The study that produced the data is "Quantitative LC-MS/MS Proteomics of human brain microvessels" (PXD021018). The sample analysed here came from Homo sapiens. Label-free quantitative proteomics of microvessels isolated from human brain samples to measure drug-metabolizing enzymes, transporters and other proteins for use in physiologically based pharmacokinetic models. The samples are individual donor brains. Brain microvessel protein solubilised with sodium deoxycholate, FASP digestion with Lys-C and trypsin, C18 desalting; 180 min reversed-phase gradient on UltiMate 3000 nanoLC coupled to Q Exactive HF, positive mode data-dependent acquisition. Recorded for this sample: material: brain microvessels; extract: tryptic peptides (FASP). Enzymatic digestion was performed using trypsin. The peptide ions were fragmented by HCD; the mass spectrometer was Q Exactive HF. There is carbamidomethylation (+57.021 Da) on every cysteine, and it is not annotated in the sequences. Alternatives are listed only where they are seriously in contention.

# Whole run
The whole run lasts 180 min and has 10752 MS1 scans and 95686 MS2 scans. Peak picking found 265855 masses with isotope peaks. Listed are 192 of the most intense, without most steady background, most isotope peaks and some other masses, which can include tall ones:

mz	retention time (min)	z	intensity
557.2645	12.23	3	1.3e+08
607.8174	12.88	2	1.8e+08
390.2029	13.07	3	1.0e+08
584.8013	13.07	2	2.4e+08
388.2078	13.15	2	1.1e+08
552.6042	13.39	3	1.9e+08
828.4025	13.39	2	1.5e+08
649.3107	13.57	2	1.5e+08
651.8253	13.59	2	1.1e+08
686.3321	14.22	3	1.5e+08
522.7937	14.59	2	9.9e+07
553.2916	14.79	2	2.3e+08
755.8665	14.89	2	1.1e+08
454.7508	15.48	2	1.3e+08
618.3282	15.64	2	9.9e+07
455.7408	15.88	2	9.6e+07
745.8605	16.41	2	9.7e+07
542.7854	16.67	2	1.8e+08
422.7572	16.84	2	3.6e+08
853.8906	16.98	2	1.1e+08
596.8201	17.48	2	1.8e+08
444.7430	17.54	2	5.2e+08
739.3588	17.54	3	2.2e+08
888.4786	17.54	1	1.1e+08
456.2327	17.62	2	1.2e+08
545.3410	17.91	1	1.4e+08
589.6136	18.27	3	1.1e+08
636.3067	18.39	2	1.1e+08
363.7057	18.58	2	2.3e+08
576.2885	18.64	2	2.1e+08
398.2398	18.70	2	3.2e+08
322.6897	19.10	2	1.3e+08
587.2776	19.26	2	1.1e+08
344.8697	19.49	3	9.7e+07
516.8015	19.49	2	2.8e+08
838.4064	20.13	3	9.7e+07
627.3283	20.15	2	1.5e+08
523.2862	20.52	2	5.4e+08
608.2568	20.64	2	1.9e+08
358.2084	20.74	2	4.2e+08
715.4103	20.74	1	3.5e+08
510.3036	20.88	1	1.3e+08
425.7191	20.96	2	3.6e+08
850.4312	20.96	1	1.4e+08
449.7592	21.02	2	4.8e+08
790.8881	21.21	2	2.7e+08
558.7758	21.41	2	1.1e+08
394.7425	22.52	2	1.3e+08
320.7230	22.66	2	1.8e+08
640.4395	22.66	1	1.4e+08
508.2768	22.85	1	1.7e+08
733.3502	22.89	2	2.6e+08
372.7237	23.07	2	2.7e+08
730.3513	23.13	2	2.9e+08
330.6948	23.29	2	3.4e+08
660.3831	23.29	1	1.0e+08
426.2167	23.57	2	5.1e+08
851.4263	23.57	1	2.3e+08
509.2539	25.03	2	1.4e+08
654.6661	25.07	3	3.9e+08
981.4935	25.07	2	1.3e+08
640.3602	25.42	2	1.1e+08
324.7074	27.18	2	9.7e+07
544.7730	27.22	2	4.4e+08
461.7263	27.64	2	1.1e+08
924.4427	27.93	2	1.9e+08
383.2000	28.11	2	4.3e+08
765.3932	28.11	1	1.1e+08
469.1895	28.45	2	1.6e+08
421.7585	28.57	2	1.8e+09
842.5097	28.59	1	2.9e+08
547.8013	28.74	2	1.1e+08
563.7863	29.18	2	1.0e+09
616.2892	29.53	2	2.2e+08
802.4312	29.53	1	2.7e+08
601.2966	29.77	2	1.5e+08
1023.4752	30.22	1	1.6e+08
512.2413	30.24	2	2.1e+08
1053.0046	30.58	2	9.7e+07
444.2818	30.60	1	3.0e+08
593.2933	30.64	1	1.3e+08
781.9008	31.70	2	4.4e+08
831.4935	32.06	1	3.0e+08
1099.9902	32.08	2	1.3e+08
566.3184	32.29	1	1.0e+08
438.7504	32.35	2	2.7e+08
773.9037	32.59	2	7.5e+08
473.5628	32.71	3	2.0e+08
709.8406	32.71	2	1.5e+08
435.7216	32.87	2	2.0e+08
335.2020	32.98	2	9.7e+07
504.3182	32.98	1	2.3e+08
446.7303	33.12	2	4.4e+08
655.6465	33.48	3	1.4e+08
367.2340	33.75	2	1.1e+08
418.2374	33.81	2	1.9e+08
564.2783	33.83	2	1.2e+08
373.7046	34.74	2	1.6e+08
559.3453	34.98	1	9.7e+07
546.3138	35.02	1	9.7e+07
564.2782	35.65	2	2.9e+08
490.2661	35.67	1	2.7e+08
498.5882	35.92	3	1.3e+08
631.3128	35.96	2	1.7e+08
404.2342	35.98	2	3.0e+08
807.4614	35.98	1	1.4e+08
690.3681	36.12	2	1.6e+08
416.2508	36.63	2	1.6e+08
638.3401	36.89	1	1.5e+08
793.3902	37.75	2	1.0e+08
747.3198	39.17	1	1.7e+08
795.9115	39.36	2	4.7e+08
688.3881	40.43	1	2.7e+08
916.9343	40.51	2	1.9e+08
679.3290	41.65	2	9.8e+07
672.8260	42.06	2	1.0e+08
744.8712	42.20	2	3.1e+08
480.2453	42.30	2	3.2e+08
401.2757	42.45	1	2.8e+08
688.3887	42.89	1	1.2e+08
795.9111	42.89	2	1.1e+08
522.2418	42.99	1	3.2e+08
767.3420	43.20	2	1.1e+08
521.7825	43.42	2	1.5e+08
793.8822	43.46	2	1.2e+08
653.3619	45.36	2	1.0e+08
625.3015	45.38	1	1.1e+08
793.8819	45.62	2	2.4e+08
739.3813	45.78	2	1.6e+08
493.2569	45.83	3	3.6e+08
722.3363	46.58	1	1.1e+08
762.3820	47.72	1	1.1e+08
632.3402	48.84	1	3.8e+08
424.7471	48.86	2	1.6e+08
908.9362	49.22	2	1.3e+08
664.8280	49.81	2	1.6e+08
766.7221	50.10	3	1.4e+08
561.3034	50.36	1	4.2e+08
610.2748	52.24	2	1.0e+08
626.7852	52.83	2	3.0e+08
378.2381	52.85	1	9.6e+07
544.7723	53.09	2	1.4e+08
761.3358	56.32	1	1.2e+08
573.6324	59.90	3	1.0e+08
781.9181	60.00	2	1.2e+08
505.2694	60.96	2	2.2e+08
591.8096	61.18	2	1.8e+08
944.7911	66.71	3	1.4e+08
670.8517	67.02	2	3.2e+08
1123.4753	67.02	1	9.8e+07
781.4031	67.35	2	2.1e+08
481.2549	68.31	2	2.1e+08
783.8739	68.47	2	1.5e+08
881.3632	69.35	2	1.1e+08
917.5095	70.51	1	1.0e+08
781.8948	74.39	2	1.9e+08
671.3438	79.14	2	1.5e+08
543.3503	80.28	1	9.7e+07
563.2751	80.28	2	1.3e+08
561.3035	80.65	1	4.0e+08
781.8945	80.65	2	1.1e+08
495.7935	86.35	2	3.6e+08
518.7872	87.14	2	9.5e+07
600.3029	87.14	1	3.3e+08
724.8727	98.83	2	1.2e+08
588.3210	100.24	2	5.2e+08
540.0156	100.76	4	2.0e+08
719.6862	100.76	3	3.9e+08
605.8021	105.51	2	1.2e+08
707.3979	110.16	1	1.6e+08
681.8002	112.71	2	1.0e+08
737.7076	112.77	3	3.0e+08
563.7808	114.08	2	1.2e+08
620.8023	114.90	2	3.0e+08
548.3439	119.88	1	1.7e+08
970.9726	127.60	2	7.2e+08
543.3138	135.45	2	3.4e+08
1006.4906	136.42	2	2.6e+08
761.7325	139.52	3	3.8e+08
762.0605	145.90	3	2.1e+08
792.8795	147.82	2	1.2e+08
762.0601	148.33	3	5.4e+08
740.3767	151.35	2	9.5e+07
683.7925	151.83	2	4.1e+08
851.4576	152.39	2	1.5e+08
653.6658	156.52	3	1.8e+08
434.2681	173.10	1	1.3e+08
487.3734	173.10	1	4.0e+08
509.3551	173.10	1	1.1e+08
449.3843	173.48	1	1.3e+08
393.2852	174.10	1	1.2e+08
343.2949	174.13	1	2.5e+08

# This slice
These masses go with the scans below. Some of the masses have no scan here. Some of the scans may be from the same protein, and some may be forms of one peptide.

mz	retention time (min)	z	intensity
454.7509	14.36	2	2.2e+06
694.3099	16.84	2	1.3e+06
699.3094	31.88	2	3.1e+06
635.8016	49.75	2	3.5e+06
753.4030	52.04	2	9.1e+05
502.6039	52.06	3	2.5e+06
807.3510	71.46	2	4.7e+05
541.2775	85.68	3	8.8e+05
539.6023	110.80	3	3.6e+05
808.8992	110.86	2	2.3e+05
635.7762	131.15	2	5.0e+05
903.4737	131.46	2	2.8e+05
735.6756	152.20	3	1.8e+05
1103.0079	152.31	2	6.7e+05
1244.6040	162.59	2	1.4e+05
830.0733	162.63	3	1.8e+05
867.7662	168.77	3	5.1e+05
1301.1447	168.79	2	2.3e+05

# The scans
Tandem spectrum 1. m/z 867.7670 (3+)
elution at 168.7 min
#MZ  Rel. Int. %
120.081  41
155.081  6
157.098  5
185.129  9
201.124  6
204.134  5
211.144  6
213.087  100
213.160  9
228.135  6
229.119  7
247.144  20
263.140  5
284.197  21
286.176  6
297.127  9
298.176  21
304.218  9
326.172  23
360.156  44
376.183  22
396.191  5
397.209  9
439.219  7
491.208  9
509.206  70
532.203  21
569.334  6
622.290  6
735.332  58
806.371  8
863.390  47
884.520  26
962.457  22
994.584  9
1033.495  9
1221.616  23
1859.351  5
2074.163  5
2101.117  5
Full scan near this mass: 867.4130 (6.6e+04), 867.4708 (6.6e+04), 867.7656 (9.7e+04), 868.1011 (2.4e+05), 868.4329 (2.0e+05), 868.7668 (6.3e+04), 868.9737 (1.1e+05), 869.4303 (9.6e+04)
Explained peaks:
204.134 → y2
376.183 → y4
491.208 → y5
735.332 → y7
806.371 → y8
863.390 → y9
962.457 → y10
1033.495 → y11
185.129 → b2
284.197 → b3
569.334 → b6
228.135 → internal-AVG
326.172 → internal-PDI
360.156 → internal-FPD
397.209 → internal-PDIA
532.203 → internal-PFDGD
120.081 → immonium F
Proposed sequence: LAVLGDLNQDGFPDIAVGAPFDGDGK (90%)

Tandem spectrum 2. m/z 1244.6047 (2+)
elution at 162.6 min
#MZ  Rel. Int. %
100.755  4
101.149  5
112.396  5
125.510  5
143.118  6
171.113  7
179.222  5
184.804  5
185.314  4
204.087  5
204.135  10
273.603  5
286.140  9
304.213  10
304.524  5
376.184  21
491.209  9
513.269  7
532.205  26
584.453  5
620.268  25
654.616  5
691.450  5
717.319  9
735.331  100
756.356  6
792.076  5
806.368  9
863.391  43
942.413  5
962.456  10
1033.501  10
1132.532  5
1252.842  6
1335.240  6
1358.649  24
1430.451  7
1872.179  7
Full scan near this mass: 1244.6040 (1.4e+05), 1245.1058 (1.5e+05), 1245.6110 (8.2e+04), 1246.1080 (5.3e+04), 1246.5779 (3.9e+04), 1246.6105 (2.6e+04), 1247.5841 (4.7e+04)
Relative to scan 1, the neutral mass is about 113.08 Da lighter. Recurring here: that scan's y2, y4, y5, y7, y8, y9, y10 and y11. Moved by the same mass: scan 1's b3 to 171.113 (b2 here).
Explained peaks:
204.135 → y2
376.184 → y4
491.209 → y5
735.331 → y7
806.368 → y8
863.391 → y9
962.456 → y10
1033.501 → y11
1358.649 → y14
171.113 → b2
620.268 → y6-18
717.319 → y7-18
143.118 → a2
286.140 → internal-LGD
532.205 → internal-PFDGD
Proposed sequence: AVLGDLNQDGFPDIAVGAPFDGDGK (90%)

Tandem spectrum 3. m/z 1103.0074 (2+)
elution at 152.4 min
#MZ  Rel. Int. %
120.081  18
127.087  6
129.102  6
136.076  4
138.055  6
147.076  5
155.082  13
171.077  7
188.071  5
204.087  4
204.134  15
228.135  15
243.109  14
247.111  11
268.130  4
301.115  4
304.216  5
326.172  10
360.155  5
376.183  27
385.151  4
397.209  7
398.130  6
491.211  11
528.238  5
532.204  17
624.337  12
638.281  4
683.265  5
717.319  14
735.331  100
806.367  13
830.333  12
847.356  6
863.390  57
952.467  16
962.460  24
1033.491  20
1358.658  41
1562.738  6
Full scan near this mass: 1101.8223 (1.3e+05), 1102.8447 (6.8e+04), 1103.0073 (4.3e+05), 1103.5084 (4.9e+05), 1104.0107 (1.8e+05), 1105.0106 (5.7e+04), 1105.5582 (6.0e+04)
Relative to scan 2, the neutral mass is about 283.19 Da lighter. The peaks in common include that scan's y4, y5, y7, y8, y9, y10, y11 and y14.
Explained peaks:
204.134 → y2
376.183 → y4
491.211 → y5
638.281 → y6
735.331 → y7
806.367 → y8
863.390 → y9
962.460 → y10
1033.491 → y11
1358.658 → y14
1562.738 → y16
528.238 → b5
847.356 → b8
129.102 → y1-18
717.319 → y7-18
268.130 → b3-18
683.265 → b7-17
830.333 → b8-17
228.135 → internal-LN
243.109 → internal-NQ
301.115 → internal-QDG
326.172 → internal-PDI
360.155 → internal-FPD
397.209 → internal-PDIA
532.204 → internal-PFDGD
120.081 → immonium F
Proposed sequence: GDLNQDGFPDIAVGAPFDGDGK (99%)

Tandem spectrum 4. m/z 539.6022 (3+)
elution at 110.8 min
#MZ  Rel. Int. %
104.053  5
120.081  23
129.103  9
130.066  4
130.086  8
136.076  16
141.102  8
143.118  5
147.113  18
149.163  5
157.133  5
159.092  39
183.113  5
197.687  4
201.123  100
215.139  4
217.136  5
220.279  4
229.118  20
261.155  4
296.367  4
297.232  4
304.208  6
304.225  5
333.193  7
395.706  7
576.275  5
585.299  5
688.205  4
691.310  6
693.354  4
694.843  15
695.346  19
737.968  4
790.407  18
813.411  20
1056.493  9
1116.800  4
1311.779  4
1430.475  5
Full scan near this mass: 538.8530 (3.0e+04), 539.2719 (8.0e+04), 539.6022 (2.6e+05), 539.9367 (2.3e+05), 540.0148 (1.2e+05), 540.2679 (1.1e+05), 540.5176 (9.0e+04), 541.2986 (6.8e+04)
Explained peaks:
147.113 → y1
333.193 → y2
576.275 → y5
691.310 → y6
694.843 → y12^2
229.118 → b2
813.411 → b7
129.103 → y1-18
130.086 → y1-17
201.123 → a2
159.092 → immonium W
695.346 → y12^2 13C
Proposed sequence: DLAIRDELDGGEWK (90%)

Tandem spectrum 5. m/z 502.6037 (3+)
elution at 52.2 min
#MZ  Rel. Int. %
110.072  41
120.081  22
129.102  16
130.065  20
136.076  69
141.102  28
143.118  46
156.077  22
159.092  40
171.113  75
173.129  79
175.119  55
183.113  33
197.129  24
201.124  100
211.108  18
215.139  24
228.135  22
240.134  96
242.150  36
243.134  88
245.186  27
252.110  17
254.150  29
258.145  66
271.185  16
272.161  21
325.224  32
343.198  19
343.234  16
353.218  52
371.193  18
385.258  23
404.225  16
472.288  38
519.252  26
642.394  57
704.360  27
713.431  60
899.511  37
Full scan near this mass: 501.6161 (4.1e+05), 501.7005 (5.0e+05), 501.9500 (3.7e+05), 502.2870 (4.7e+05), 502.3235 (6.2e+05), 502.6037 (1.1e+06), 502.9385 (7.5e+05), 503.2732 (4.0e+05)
Explained peaks:
175.119 → y1
385.258 → y3
472.288 → y4
642.394 → y6
713.431 → y7
899.511 → y8
228.135 → b2
211.108 → b2-17
240.134 → internal-GIS-18
242.150 → internal-AGI
252.110 → internal-GGH
258.145 → internal-GIS
110.072 → immonium H
159.092 → immonium W
Proposed sequence: LNQGGHWAGISPLR (99%)

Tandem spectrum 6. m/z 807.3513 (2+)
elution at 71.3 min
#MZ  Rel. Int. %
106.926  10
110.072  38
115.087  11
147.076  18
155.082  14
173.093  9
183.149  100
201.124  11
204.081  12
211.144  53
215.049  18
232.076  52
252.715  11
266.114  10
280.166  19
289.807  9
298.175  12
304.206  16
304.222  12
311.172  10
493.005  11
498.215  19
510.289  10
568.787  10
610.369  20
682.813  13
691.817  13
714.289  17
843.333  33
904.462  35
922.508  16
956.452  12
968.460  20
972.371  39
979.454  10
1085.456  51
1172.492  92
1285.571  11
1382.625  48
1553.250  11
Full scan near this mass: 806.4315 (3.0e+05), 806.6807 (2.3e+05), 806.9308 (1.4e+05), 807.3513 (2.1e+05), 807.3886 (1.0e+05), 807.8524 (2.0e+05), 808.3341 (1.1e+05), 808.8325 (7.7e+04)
Explained peaks:
498.215 → y3
714.289 → y5
843.333 → y6
972.371 → y7
1085.456 → y8
1172.492 → y9
1285.571 → y10
1382.625 → y11
691.817 → y11^2
232.076 → b2
682.813 → y11-18^2
204.081 → a2
183.149 → internal-PL-28
201.124 → internal-LS
211.144 → internal-PL
280.166 → internal-PLS-18
298.175 → internal-PLS
Proposed sequence: ACPLSLEETDCYR (99%)

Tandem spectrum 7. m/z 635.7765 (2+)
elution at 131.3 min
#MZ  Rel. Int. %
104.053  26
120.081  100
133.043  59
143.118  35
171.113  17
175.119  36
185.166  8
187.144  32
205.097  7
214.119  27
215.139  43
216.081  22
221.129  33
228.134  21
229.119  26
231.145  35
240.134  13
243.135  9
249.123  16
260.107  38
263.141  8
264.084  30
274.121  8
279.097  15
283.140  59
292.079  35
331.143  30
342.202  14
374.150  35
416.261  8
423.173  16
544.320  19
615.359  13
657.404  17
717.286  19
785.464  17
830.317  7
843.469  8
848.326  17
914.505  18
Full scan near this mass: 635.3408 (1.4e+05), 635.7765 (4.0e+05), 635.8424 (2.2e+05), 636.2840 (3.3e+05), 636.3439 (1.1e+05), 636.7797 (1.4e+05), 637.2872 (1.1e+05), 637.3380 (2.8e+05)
Explained peaks:
274.121 → b2
331.143 → b3
717.286 → b7
848.326 → b8
830.317 → b8-18
423.173 → internal-SMFG
104.053 → immonium M
120.081 → immonium F
133.043 → immonium C(cam)
Proposed sequence: LCGSPDSMFGIS (65%)

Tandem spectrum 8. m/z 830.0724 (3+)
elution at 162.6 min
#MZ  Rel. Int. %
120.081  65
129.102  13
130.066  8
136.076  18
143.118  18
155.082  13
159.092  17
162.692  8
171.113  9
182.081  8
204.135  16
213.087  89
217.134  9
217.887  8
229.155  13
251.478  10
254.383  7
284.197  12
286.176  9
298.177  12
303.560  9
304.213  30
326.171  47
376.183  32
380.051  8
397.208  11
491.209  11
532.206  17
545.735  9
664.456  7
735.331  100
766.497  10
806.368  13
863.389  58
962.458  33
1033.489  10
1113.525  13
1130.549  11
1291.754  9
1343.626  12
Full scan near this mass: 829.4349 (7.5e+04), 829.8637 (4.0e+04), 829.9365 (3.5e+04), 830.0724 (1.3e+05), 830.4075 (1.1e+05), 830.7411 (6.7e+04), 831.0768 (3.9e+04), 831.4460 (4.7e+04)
Same neutral mass as scan 2, in a different charge state and at about the same time. Shared peaks include scan 2's y2, y4, y5, y7, y8, y9, y10 and y11.
Explained peaks:
204.135 → y2
376.183 → y4
491.209 → y5
735.331 → y7
806.368 → y8
863.389 → y9
962.458 → y10
1033.489 → y11
171.113 → b2
284.197 → b3
1130.549 → b11
129.102 → y1-18
1113.525 → b11-17
143.118 → a2
213.087 → internal-PD
326.171 → internal-PDI
397.208 → internal-PDIA
532.206 → internal-PFDGD
120.081 → immonium F
Proposed sequence: AVLGDLNQDGFPDIAVGAPFDGDGK (90%)

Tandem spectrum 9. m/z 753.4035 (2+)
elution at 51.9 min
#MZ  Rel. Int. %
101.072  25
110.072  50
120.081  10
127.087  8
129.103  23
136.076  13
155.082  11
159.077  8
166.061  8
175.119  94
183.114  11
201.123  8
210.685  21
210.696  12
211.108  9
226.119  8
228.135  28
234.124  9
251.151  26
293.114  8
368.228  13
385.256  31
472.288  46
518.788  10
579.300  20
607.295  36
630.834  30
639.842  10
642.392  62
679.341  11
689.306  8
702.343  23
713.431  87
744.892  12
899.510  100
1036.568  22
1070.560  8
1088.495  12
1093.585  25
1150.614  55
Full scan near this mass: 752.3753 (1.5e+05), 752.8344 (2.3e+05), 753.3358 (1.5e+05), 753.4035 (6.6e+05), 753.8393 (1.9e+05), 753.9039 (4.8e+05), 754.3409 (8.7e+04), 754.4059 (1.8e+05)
The same neutral mass as scan 5, in a different charge state and at about the same time. Recurring here: that scan's b2, y1, y3, y4, y6, y7 and y8.
Explained peaks:
175.119 → y1
385.256 → y3
472.288 → y4
642.392 → y6
713.431 → y7
899.510 → y8
1036.568 → y9
518.788 → y9^2
1093.585 → y10
1150.614 → y11
639.842 → y12^2
228.135 → b2
607.295 → b6
368.228 → y3-17
630.834 → y12-18^2
211.108 → b2-17
579.300 → a6
744.892 → prec-17^2
183.114 → internal-IS-18
201.123 → internal-IS
101.072 → immonium Q
110.072 → immonium H
Proposed sequence: LNQGGHWAGISPLR (99%)

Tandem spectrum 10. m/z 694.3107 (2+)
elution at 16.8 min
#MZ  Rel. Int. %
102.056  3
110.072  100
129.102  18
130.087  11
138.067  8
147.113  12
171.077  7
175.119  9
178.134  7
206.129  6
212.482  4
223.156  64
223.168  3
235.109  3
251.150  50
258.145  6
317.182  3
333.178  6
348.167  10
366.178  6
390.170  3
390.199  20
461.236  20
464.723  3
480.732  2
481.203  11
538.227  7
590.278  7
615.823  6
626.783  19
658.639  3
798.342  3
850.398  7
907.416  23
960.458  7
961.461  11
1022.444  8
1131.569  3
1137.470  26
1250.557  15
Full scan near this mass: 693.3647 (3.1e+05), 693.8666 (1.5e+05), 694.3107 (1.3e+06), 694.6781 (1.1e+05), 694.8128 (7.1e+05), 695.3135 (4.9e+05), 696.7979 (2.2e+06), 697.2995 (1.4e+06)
Explained peaks:
147.113 → y1
333.178 → y3
390.199 → y4
461.236 → y5
590.278 → y6
850.398 → y8
907.416 → y9
1022.444 → y10
1137.470 → y11
1250.557 → y12
251.150 → b2
366.178 → b3
481.203 → b4
538.227 → b5
798.342 → b7
129.102 → y1-18
130.087 → y1-17
258.145 → y2-18
348.167 → b3-18
223.156 → a2
102.056 → immonium E
110.072 → immonium H
Proposed sequence: HLDDGPYEAGGEK (99%)

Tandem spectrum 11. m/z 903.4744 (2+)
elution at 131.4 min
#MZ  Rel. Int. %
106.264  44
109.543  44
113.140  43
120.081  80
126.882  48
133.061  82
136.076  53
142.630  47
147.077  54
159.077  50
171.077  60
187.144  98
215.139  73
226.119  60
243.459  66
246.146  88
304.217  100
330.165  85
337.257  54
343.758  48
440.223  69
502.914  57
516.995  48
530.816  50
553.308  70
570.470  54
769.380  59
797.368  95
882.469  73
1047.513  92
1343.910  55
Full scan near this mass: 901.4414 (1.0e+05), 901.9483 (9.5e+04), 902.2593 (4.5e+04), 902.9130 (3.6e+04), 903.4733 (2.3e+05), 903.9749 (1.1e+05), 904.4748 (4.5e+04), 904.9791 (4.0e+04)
Explained peaks:
133.061 → y1
246.146 → y2
215.139 → b2
330.165 → b3
769.380 → b7
882.469 → b8
187.144 → a2
226.119 → internal-GPA
440.223 → internal-PADR
553.308 → internal-PADRL
Proposed sequence: TLDPADRLPGPAGDLALN (90%)

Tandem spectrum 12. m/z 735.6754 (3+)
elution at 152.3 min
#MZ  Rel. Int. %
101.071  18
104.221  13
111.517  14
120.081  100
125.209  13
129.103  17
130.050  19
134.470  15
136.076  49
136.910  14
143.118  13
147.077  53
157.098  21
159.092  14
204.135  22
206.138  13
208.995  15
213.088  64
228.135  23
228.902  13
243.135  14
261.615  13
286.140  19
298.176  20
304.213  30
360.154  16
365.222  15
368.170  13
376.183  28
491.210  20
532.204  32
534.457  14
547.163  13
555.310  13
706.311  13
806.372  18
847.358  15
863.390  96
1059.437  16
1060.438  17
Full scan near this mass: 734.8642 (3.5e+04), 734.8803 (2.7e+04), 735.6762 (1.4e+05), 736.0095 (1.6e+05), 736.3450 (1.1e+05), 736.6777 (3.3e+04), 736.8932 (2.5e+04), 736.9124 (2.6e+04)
Same neutral mass as scan 3, at another charge and at about the same time. Recurring here: scan 3's b8, y2, y4, y5, y8 and y9.
Explained peaks:
204.135 → y2
376.183 → y4
491.210 → y5
368.170 → y7^2
806.372 → y8
863.390 → y9
286.140 → b3
847.358 → b8
1059.437 → b10
129.103 → y1-18
228.135 → internal-AVG
360.154 → internal-FPD
532.204 → internal-PFDGD
101.071 → immonium Q
120.081 → immonium F
1060.438 → b10 13C
Proposed sequence: GDLNQDGFPDIAVGAPFDGDGK (90%)

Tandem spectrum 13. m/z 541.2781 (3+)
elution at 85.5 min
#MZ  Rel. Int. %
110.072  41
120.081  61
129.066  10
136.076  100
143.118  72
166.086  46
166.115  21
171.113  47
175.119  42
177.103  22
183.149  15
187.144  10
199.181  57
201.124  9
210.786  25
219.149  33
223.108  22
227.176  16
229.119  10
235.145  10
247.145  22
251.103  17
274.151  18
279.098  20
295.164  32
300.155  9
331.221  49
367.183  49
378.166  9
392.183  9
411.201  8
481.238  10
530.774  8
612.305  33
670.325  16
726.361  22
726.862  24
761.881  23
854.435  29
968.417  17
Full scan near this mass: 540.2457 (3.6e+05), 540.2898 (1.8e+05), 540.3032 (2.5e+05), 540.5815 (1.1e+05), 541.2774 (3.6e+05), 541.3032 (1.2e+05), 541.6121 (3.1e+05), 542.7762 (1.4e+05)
Explained peaks:
175.119 → y1
331.221 → y2
166.115 → y2^2
274.151 → y4^2
367.183 → y6^2
481.238 → y8^2
530.774 → y9^2
612.305 → y10^2
726.361 → y12^2
761.881 → y13^2
171.113 → b2
143.118 → a2
201.124 → internal-LD-28
229.119 → internal-LD
251.103 → internal-DY-28
279.098 → internal-DY
300.155 → internal-ALD
378.166 → internal-DYV
392.183 → internal-LDY
136.076 → immonium Y
726.862 → y12^2 13C
Proposed sequence: VALDYVLDADTDRR (99%)

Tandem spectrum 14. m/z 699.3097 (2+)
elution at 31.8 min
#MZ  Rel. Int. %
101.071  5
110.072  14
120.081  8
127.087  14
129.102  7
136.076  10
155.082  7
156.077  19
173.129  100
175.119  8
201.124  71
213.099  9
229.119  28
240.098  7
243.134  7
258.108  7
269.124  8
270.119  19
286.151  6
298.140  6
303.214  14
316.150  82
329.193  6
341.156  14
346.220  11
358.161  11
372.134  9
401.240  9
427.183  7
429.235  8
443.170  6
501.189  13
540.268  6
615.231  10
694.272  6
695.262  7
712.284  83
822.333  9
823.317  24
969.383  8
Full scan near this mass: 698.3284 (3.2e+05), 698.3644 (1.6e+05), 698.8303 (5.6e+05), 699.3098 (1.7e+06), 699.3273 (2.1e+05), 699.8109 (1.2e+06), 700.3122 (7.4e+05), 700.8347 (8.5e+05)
Explained peaks:
156.077 → y1
213.099 → y2
270.119 → y3
341.156 → y4
501.189 → y5
615.231 → y6
712.284 → y7
969.383 → y9
201.124 → b2
316.150 → b3
429.235 → b4
695.262 → y7-17
823.317 → y8-17
298.140 → b3-18
540.268 → b5-18
173.129 → a2
401.240 → a4
229.119 → internal-ID
240.098 → internal-EQ-18
243.134 → internal-LE
258.108 → internal-EQ
358.161 → internal-DLE
372.134 → internal-PNC
443.170 → internal-PNCA
101.071 → immonium Q
110.072 → immonium H
Proposed sequence: SIDLEQPNCAGGH (99%)

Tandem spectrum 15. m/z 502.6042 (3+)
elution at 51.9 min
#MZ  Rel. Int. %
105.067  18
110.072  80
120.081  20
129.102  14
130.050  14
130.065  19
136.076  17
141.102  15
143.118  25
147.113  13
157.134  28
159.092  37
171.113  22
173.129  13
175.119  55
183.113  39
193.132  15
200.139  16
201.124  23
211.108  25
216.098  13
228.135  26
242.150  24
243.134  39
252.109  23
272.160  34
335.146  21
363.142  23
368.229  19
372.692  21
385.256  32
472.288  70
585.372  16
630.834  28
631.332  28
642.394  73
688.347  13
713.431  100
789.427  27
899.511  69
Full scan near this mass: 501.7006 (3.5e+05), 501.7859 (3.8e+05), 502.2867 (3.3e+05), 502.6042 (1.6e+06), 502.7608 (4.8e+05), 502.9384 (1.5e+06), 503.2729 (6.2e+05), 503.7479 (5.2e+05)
Same precursor as scan 5 and at about the same time. Shared peaks include that scan's b2, y1, y3, y4, y6, y7 and y8.
Explained peaks:
175.119 → y1
385.256 → y3
193.132 → y3^2
472.288 → y4
585.372 → y5
642.394 → y6
713.431 → y7
899.511 → y8
228.135 → b2
368.229 → y3-17
630.834 → y12-18^2
631.332 → y12-17^2
688.347 → y13-17^2
211.108 → b2-17
200.139 → a2
143.118 → internal-GI-28
171.113 → internal-GI
173.129 → internal-IS-28
183.113 → internal-IS-18
201.124 → internal-IS
242.150 → internal-AGI
252.109 → internal-GGH
110.072 → immonium H
159.092 → immonium W
Proposed sequence: LNQGGHWAGISPLR (99%)

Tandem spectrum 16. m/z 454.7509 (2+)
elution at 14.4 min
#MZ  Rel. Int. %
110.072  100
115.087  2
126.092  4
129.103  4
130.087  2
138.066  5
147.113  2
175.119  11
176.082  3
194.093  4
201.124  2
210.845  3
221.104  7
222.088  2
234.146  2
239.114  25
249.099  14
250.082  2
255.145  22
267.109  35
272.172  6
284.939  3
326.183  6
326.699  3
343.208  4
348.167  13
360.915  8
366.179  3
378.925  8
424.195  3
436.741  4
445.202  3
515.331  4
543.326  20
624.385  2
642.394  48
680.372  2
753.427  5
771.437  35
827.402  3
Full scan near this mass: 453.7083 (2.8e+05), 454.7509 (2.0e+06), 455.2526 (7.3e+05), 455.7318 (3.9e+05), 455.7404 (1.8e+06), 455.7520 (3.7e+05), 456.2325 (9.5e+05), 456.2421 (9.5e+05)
Explained peaks:
175.119 → y1
272.172 → y2
343.208 → y3
543.326 → y5
642.394 → y6
771.437 → y7
267.109 → b2
366.179 → b3
255.145 → y2-17
326.183 → y3-17
624.385 → y6-18
753.427 → y7-18
249.099 → b2-18
348.167 → b3-18
239.114 → a2
201.124 → internal-SI
110.072 → immonium H
Proposed sequence: HEVSIAPR (99%)

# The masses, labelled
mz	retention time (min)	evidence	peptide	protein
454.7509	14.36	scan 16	HEVSIAPR	ITGA7
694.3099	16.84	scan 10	HLDDGPYEAGGEK	ITGA7
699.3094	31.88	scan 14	SIDLEQPNCAGGH	ITGA7
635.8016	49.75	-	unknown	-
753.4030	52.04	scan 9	LNQGGHWAGISPLR	ITGA7
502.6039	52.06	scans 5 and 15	LNQGGHWAGISPLR	ITGA7
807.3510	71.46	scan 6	ACPLSLEETDCYR	ITGA7
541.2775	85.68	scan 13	VALDYVLDADTDRR	ITGA7
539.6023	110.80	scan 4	DLAIRDELDGGEWK	ITGA7
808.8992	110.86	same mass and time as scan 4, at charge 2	DLAIRDELDGGEWK	ITGA7
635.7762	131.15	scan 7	LCGSPDSMFGIS (uncertain)	ITGA7, if the peptide is right
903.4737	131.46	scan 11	TLDPADRLPGPAGDLALN	ITGA7
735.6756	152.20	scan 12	GDLNQDGFPDIAVGAPFDGDGK	ITGA7
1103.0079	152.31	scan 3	GDLNQDGFPDIAVGAPFDGDGK	ITGA7
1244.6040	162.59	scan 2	AVLGDLNQDGFPDIAVGAPFDGDGK	ITGA7
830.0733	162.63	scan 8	AVLGDLNQDGFPDIAVGAPFDGDGK	ITGA7
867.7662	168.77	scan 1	LAVLGDLNQDGFPDIAVGAPFDGDGK	ITGA7
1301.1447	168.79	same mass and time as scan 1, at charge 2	LAVLGDLNQDGFPDIAVGAPFDGDGK	ITGA7

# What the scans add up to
- Scans 1, 2, 3, 4, 5, 6, 8, 9, 10, 11, 12, 13, 14, 15 and 16: 11 peptides of Integrin alpha-7 (ITGA7, Q13683). These scans cover residues 93-105, 169-182, 240-252, 287-304, 403-416, 429-454, 523-543 and 566-579 of its 1181 residues. Scan 7 may belong here too.